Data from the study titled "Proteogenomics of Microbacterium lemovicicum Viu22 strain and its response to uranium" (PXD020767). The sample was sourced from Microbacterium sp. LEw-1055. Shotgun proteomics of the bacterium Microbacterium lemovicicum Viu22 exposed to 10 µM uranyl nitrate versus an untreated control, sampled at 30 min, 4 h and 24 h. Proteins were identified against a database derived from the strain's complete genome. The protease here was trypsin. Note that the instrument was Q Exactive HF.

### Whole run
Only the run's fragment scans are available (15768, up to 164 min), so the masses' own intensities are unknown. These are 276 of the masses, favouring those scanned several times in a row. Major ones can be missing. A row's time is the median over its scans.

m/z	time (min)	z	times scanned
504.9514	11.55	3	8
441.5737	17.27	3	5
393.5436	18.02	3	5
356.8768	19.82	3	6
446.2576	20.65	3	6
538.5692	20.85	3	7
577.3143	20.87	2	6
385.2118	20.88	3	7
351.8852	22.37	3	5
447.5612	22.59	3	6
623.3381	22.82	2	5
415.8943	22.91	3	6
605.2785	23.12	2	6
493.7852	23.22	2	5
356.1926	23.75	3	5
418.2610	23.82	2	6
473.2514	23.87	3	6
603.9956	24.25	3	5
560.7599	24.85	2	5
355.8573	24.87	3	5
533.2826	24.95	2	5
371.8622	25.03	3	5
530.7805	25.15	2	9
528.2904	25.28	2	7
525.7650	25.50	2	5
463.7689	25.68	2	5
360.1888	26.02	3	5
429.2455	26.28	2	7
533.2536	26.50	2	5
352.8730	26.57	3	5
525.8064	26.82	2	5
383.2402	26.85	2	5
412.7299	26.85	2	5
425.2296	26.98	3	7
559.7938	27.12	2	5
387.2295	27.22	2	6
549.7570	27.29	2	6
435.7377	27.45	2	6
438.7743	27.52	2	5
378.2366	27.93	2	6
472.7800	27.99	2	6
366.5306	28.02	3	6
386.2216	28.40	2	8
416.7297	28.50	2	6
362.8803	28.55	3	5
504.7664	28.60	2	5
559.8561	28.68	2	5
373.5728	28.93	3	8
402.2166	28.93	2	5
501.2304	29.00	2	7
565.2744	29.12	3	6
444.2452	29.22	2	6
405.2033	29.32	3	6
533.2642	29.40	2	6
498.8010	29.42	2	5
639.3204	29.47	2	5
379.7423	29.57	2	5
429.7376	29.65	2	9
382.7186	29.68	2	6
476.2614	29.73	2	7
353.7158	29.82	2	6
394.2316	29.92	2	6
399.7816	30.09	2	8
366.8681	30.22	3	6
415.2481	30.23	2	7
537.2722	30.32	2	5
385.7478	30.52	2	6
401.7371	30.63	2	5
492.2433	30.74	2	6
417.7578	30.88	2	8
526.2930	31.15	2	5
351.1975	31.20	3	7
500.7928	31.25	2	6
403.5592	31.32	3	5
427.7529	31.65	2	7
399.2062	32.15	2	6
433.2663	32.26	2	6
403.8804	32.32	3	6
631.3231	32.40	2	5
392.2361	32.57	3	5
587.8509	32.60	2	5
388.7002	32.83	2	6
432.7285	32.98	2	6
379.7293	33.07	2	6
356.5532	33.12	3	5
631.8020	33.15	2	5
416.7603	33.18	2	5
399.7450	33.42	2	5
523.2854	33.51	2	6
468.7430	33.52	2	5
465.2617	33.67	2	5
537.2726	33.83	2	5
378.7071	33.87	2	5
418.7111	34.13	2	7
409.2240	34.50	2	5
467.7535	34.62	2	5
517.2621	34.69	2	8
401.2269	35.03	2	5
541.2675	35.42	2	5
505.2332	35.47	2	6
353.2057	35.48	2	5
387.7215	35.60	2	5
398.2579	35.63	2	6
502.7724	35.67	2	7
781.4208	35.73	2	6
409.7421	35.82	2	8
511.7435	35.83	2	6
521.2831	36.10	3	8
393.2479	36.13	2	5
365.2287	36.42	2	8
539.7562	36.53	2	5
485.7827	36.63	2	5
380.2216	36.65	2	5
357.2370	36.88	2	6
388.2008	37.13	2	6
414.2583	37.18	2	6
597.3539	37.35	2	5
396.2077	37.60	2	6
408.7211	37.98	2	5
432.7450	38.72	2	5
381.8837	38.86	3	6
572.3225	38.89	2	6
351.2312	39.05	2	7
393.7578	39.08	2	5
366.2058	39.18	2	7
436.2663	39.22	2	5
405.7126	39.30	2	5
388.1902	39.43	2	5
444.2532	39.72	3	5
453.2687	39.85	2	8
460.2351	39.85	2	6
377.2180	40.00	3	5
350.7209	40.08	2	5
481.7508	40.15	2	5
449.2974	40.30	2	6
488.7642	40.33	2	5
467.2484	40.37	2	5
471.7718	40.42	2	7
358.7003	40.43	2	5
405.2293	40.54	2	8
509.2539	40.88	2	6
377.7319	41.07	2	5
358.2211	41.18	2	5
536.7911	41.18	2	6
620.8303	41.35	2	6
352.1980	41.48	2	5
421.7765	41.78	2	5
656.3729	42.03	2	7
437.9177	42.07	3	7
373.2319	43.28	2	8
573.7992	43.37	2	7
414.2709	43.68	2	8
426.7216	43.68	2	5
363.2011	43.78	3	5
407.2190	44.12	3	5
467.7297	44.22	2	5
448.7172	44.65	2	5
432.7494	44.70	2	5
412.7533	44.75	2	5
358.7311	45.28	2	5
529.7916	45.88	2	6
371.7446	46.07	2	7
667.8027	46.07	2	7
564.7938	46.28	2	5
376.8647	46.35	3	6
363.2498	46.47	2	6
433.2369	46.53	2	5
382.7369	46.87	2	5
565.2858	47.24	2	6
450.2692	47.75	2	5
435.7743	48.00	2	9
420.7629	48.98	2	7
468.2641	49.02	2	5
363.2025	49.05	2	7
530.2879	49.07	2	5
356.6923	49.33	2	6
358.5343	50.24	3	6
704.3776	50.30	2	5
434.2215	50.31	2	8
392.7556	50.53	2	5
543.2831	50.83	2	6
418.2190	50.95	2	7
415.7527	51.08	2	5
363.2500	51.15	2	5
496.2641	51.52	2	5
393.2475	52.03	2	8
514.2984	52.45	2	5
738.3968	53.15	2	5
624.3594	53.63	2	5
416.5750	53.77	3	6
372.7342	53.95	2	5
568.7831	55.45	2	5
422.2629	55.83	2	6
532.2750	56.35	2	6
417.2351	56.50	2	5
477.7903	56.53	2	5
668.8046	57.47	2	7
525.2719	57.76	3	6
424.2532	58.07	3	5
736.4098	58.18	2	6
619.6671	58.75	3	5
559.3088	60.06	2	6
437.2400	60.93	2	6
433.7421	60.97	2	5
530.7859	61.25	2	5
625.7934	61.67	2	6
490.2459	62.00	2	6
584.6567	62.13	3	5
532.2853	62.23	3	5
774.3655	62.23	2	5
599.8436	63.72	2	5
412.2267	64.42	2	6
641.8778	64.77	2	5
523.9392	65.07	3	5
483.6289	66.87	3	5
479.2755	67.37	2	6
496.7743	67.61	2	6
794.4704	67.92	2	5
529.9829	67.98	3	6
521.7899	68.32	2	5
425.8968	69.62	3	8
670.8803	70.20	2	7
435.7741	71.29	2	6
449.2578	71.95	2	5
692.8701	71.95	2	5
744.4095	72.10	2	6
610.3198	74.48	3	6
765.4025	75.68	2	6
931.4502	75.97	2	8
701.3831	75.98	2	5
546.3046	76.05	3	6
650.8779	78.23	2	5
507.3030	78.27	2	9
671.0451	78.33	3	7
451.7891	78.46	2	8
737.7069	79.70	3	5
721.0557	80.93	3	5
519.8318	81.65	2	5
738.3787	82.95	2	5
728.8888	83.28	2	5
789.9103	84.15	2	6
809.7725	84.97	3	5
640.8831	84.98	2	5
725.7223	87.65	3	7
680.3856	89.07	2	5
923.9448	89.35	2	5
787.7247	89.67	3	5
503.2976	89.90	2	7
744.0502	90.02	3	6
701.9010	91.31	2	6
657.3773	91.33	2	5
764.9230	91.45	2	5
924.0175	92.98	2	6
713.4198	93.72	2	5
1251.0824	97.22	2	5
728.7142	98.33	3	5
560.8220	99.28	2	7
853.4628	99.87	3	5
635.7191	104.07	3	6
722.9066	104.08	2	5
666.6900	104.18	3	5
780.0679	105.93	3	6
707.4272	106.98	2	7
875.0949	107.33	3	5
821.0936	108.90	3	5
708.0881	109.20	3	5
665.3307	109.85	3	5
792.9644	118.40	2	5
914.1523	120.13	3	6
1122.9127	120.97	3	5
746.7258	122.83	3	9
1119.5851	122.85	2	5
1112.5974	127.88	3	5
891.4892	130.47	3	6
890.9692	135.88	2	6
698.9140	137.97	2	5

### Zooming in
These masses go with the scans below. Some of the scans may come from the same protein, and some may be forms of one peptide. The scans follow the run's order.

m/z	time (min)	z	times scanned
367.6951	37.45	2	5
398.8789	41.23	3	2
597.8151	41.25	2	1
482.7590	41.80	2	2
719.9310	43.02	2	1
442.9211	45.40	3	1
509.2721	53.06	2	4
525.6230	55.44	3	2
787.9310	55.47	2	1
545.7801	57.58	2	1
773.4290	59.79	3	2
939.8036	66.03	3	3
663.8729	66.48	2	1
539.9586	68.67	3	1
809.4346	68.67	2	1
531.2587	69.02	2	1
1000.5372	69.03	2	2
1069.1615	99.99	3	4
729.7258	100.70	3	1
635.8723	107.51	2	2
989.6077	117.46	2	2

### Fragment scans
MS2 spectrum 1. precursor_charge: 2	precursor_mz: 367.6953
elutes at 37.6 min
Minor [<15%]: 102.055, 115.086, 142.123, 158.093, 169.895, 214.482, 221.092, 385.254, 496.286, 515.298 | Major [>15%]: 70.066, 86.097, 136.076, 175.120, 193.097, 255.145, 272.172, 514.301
Best match: unassigned

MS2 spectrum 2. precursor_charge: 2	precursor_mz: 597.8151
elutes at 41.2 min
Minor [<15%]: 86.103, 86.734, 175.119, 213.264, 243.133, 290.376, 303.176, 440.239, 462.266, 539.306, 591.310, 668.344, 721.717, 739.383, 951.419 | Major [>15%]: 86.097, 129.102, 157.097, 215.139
Best match: GVADIAEVHAGR (confident)
Fragment matches: 175.12 is y1 | 303.18 is y3 | 440.24 is y4 | 539.31 is y5 | 668.34 is y6 | 739.38 is y7 | 157.10 is b2 | 129.10 is a2 | 86.10 is L/I immonium

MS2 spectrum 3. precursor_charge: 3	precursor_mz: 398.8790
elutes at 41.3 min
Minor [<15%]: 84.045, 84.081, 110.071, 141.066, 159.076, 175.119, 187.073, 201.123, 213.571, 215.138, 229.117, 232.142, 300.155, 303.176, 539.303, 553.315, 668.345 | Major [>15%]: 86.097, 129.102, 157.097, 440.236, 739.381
Same neutral mass as scan 2, in a different charge state and at about the same time. The peaks in common include that scan's b2, y1, y3, y4, y5, y6 and y7.
Best match: GVADIAEVHAGR (confident)
Fragment matches: 175.12 is y1 | 232.14 is y2 | 303.18 is y3 | 440.24 is y4 | 539.30 is y5 | 668.35 is y6 | 739.38 is y7 | 157.10 is b2 | 129.10 is a2 | 159.08 is internal AD-CO | 187.07 is internal AD | 201.12 is internal DI-CO | 229.12 is internal DI | 300.16 is internal ADI | 84.05 is E-H2O immonium | 86.10 is L/I immonium | 110.07 is H immonium

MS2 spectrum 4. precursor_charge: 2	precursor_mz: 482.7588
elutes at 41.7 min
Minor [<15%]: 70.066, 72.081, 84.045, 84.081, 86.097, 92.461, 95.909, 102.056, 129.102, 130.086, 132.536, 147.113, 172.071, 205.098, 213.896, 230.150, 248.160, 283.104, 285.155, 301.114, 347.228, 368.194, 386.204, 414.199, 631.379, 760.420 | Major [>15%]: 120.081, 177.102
Best match: GFEGNIVTK (confident)
Fragment matches: 147.11 is y1 | 248.16 is y2 | 347.23 is y3 | 631.38 is y6 | 760.42 is y7 | 205.10 is b2 | 129.10 is y1-H2O | 130.09 is y1-NH3 | 230.15 is y2-H2O | 177.10 is a2 | 172.07 is internal GN | 283.10 is internal EGN-H2O | 285.16 is internal GNI | 301.11 is internal EGN | 414.20 is internal EGNI | 72.08 is V immonium | 84.05 is E-H2O immonium | 84.08 is K-NH3 immonium | 86.10 is L/I immonium | 102.06 is E immonium | 120.08 is F immonium

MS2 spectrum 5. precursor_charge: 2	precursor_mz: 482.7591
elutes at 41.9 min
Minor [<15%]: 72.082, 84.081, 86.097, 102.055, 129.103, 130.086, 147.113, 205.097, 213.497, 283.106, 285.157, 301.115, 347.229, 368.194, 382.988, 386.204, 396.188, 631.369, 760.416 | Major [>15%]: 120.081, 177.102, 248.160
Same precursor as scan 4 and at about the same time. The peaks in common include scan 4's b2, y1, y2, y3 and y7.
Best match: GFEGNIVTK (confident)
Fragment matches: 147.11 is y1 | 248.16 is y2 | 347.23 is y3 | 760.42 is y7 | 205.10 is b2 | 129.10 is y1-H2O | 130.09 is y1-NH3 | 177.10 is a2 | 283.11 is internal EGN-H2O | 285.16 is internal GNI | 301.12 is internal EGN | 72.08 is V immonium | 84.08 is K-NH3 immonium | 86.10 is L/I immonium | 102.06 is E immonium | 120.08 is F immonium

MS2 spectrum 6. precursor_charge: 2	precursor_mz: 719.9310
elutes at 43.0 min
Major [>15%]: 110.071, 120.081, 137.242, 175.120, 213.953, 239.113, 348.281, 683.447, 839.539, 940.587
Best match: FLTHTGVVAPLKR (fairly confident)
Fragment matches: 175.12 is y1 | 683.45 is y6 | 839.54 is y8 | 940.59 is y9 | 239.11 is internal TH | 110.07 is H immonium | 120.08 is F immonium

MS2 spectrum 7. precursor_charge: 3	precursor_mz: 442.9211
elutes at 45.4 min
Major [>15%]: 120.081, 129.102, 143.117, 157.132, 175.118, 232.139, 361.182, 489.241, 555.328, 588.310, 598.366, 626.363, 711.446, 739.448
Best match: IRDAVALVQEGR (confident)
Fragment matches: 175.12 is y1 | 232.14 is y2 | 361.18 is y3 | 489.24 is y4 | 588.31 is y5 | 555.33 is b5 | 626.36 is b6 | 739.45 is b7 | 598.37 is a6 | 711.45 is a7

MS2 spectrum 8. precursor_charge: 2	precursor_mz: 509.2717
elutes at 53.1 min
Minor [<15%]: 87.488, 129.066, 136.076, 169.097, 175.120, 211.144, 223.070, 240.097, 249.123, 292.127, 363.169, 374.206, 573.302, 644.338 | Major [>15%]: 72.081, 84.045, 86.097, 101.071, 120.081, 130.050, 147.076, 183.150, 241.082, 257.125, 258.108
Best match: APIYQAVQQ (confident)
Fragment matches: 147.08 is y1 | 374.21 is y3 | 169.10 is b2 | 573.30 is b5 | 644.34 is b6 | 129.07 is y1-H2O | 130.05 is y1-NH3 | 257.13 is y2-H2O | 258.11 is y2-NH3 | 183.15 is internal PI-CO | 211.14 is internal PI | 292.13 is internal YQ | 72.08 is V immonium | 84.05 is Q-NH3 immonium | 86.10 is L/I immonium | 101.07 is Q immonium | 136.08 is Y immonium

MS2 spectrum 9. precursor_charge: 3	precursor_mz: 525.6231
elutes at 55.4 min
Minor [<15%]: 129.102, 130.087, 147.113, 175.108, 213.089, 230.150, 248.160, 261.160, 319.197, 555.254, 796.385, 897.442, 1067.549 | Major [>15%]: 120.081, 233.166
Best match: FLADRPDAGITVATK (fairly confident)
Fragment matches: 147.11 is y1 | 248.16 is y2 | 319.20 is y3 | 261.16 is b2 | 129.10 is y1-H2O | 130.09 is y1-NH3 | 230.15 is y2-H2O | 233.17 is a2 | 213.09 is internal PD | 120.08 is F immonium

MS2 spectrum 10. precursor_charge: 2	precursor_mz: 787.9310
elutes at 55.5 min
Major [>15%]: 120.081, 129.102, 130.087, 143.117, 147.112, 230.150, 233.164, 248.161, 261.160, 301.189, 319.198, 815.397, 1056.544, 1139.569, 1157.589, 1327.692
The same neutral mass as scan 9, at another charge and at about the same time. Recurring here: scan 9's b2, y1, y2 and y3.
Best match: FLADRPDAGITVATK (confident)
Fragment matches: 147.11 is y1 | 248.16 is y2 | 319.20 is y3 | 261.16 is b2 | 815.40 is b7 | 1056.54 is b10 | 1157.59 is b11 | 1327.69 is b13 | 129.10 is y1-H2O | 130.09 is y1-NH3 | 230.15 is y2-H2O | 301.19 is y3-H2O | 1139.57 is b11-H2O | 233.16 is a2 | 120.08 is F immonium

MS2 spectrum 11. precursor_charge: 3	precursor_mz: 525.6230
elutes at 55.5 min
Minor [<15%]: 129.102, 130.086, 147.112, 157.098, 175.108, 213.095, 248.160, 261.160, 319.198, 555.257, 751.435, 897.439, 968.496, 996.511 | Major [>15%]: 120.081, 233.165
Same neutral mass as scan 10, at another charge and at about the same time. Recurring here: that scan's b2, y1, y2 and y3.
Best match: FLADRPDAGITVATK (fairly confident)
Fragment matches: 147.11 is y1 | 248.16 is y2 | 319.20 is y3 | 261.16 is b2 | 129.10 is y1-H2O | 130.09 is y1-NH3 | 233.17 is a2 | 120.08 is F immonium

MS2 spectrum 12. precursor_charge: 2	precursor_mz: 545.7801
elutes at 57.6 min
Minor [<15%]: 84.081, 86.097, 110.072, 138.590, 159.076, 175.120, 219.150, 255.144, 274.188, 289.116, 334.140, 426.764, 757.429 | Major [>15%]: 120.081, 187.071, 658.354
Best match: DAFVGVETPR (fairly confident)
Fragment matches: 175.12 is y1 | 658.35 is y6 | 757.43 is y7 | 187.07 is b2 | 334.14 is b3 | 255.14 is y2-NH3 | 159.08 is a2 | 120.08 is F immonium

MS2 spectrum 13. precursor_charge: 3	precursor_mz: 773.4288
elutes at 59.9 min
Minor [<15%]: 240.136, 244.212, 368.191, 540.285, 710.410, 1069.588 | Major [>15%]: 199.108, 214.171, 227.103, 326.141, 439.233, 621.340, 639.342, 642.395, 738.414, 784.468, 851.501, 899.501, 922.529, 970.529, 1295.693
Best match: TSHITVVLATPEVADAAPAAQKK (confident)
Fragment matches: 642.40 is y6 | 784.47 is y8 | 899.50 is y9 | 970.53 is y10 | 1069.59 is y11 | 1295.69 is y13 | 326.14 is b3 | 439.23 is b4 | 540.29 is b5 | 639.34 is b6 | 738.41 is b7 | 851.50 is b8 | 922.53 is b9 | 710.41 is b14 2+ | 621.34 is b6-H2O | 199.11 is internal TP | 227.10 is internal PE | 240.14 is internal AAP | 368.19 is internal PAAQ

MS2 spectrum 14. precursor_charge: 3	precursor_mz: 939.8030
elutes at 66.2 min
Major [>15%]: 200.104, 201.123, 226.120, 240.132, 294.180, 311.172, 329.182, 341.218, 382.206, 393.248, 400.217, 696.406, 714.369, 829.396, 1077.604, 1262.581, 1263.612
Best match: SLQAAGLEVGSINDVTPQAHN[+0.9840]GC[+57.0215]RPPK (fairly confident)
Fragment matches: 341.22 is y3 | 714.37 is y6 | 829.40 is y7 | 201.12 is b2 | 329.18 is b3 | 400.22 is b4 | 311.17 is b3-H2O | 382.21 is b4-H2O | 200.10 is internal QA | 226.12 is internal PQ

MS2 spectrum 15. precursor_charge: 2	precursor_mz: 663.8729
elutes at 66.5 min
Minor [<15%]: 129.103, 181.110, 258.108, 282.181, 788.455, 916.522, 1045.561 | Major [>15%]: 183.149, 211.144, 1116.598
Best match: PIAEGASVLSVAGR (fairly confident)
Fragment matches: 788.46 is y8 | 916.52 is y10 | 1045.56 is y11 | 1116.60 is y12 | 211.14 is b2 | 282.18 is b3 | 183.15 is a2 | 258.11 is internal AEG

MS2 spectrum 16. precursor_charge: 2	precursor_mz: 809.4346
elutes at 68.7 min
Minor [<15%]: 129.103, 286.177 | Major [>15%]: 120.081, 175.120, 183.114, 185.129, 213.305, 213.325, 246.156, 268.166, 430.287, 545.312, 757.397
Best match: IATFVSIEPDDVRR (fairly confident)
Fragment matches: 175.12 is y1 | 430.29 is y3 | 545.31 is y4 | 757.40 is y6 | 185.13 is b2 | 286.18 is b3 | 268.17 is b3-H2O | 120.08 is F immonium

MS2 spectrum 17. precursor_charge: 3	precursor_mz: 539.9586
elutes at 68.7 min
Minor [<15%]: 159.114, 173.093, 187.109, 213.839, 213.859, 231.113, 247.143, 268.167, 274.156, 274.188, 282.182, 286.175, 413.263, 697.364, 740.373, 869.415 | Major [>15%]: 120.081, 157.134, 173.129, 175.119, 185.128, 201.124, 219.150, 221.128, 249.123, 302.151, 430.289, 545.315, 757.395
The same neutral mass as scan 16, at another charge and at about the same time. Recurring here: scan 16's b2, b3, y1, y3, y4 and y6.
Best match: IATFVSIEPDDVRR (fairly confident)
Fragment matches: 175.12 is y1 | 430.29 is y3 | 545.32 is y4 | 757.40 is y6 | 185.13 is b2 | 286.18 is b3 | 413.26 is y3-NH3 | 740.37 is y6-NH3 | 869.42 is y7-NH3 | 268.17 is b3-H2O | 157.13 is a2 | 159.11 is internal VS-CO | 173.09 is internal AT | 173.13 is internal SI-CO | 187.11 is internal VS | 201.12 is internal SI | 219.15 is internal FV-CO | 221.13 is internal TF-CO | 231.11 is internal TF-H2O | 247.14 is internal FV | 249.12 is internal TF | 120.08 is F immonium

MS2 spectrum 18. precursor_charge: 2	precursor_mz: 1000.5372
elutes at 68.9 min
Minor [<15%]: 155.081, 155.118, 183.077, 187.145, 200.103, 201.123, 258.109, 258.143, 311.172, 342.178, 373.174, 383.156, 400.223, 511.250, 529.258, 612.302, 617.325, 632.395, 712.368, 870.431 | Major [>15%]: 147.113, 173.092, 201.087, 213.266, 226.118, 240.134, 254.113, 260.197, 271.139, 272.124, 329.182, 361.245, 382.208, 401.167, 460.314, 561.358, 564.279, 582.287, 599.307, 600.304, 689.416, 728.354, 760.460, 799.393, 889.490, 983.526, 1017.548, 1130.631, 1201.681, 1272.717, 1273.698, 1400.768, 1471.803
Best match: EAAEKAQAALQEAGATVTLK (confident)
Fragment matches: 147.11 is y1 | 260.20 is y2 | 361.25 is y3 | 460.31 is y4 | 561.36 is y5 | 632.40 is y6 | 689.42 is y7 | 760.46 is y8 | 889.49 is y9 | 1017.55 is y10 | 1130.63 is y11 | 1201.68 is y12 | 1272.72 is y13 | 1400.77 is y14 | 1471.80 is y15 | 201.09 is b2 | 272.12 is b3 | 401.17 is b4 | 529.26 is b5 | 600.30 is b6 | 728.35 is b7 | 799.39 is b8 | 870.43 is b9 | 983.53 is b10 | 183.08 is b2-H2O | 254.11 is b3-H2O | 383.16 is b4-H2O | 511.25 is b5-H2O | 582.29 is b6-H2O | 612.30 is b12-NH3 2+ | 173.09 is a2 | 373.17 is a4 | 200.10 is internal AQ | 201.12 is internal TV | 240.13 is internal EK-H2O | 258.11 is internal QE | 258.14 is internal EK | 271.14 is internal AQA | 311.17 is internal AEK-H2O | 329.18 is internal AEK | 342.18 is internal AQAA

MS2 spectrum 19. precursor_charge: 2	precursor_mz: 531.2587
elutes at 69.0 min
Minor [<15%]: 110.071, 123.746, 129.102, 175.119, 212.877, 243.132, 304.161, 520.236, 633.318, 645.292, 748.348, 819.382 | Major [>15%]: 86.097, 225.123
Best match: [+42.0106]-SIADISEER (confident)
Source protein: a variant or close relative of Replicative DNA helicase (dnaB, A0A2T7W7P4, Microbacterium testaceum)
Fragment matches: 175.12 is y1 | 304.16 is y2 | 520.24 is y4 | 633.32 is y5 | 748.35 is y6 | 819.38 is y7 | 243.13 is b2 | 225.12 is b2-H2O | 86.10 is L/I immonium

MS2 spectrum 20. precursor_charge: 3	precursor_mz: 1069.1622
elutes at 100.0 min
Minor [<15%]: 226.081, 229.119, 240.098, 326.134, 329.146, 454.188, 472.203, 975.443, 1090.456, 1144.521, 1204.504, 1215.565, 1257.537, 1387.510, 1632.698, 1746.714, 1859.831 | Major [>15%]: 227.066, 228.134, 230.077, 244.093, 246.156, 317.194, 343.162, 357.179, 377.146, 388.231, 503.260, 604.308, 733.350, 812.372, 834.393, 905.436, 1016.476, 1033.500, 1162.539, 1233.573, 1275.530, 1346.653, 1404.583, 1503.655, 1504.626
Best match: DNFLANHYDNAEVQDLIAEQATETDAAAR (confident)
Fragment matches: 246.16 is y2 | 317.19 is y3 | 388.23 is y4 | 503.26 is y5 | 604.31 is y6 | 733.35 is y7 | 834.39 is y8 | 905.44 is y9 | 1033.50 is y10 | 1162.54 is y11 | 1233.57 is y12 | 1346.65 is y13 | 230.08 is b2 | 377.15 is b3 | 812.37 is b7 | 975.44 is b8 | 1090.46 is b9 | 1204.50 is b10 | 1275.53 is b11 | 1404.58 is b12 | 1503.66 is b13 | 1859.83 is b16 | 1016.48 is y10-NH3 | 1144.52 is y11-H2O | 1215.57 is y12-H2O | 1257.54 is b11-H2O | 228.13 is internal VQ | 229.12 is internal EV | 244.09 is internal QD | 329.15 is internal AEQ | 343.16 is internal VQD | 357.18 is internal EVQ | 472.20 is internal EVQD

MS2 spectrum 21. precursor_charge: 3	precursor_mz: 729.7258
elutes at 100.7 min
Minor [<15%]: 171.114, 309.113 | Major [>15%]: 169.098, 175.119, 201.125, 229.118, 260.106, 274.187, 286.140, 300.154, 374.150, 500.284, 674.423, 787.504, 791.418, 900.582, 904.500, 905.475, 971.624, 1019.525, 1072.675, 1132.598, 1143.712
Best match: LDAVAVC[+57.0215]VNLLDLPGHPEVR (fairly confident)
Fragment matches: 175.12 is y1 | 274.19 is y2 | 500.28 is y4 | 791.42 is y7 | 904.50 is y8 | 1019.53 is y9 | 1132.60 is y10 | 229.12 is b2 | 300.15 is b3 | 201.13 is a2 | 171.11 is internal AV | 260.11 is internal VC[+57.0215] | 286.14 is internal DAV | 374.15 is internal C[+57.0215]VN
Apparently also in the isolation window: VSEATALIVTSLVR, charge 2, m/z 729.93; its peaks: 674.42 is y6 | 787.50 is y7 | 900.58 is y8 | 971.62 is y9 | 1072.68 is y10 | 1143.71 is y11

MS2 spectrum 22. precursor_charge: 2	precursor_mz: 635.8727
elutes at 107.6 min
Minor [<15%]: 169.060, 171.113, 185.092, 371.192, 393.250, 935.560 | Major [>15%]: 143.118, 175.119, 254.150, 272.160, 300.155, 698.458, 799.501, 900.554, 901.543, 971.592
Best match: [+42.0106]-SGIATTPLLSIR (fairly confident)
Fragment matches: 175.12 is y1 | 698.46 is y6 | 799.50 is y7 | 900.55 is y8 | 971.59 is y9 | 300.16 is b3 | 371.19 is b4 | 169.06 is b2-H2O | 272.16 is a3 | 143.12 is internal GI-CO | 171.11 is internal GI

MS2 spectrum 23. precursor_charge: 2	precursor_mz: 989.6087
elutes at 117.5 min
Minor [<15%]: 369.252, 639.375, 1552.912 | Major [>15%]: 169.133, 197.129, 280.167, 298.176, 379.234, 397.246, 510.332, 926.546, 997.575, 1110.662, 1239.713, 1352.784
Best match: no confident match

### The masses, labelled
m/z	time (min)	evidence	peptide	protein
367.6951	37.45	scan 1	no label	-
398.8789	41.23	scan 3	GVADIAEVHAGR	-
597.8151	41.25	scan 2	GVADIAEVHAGR	-
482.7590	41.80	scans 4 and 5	GFEGNIVTK	-
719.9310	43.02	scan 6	FLTHTGVVAPLKR	-
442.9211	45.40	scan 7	IRDAVALVQEGR	-
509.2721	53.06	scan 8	APIYQAVQQ	-
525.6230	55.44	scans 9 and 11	FLADRPDAGITVATK	-
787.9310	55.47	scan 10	FLADRPDAGITVATK	-
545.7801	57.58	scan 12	DAFVGVETPR	-
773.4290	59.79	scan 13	TSHITVVLATPEVADAAPAAQKK	-
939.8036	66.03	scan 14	SLQAAGLEVGSINDVTPQAHN[+0.9840]GC[+57.0215]RPPK	-
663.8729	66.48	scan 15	PIAEGASVLSVAGR	-
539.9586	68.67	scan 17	IATFVSIEPDDVRR	-
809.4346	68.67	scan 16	IATFVSIEPDDVRR	-
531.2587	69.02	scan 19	[+42.0106]-SIADISEER	a variant or close relative of dnaB
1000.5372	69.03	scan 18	EAAEKAQAALQEAGATVTLK	-
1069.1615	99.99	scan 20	DNFLANHYDNAEVQDLIAEQATETDAAAR	-
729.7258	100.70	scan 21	LDAVAVC[+57.0215]VNLLDLPGHPEVR	-
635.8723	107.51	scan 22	[+42.0106]-SGIATTPLLSIR	-
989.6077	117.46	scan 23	no label	-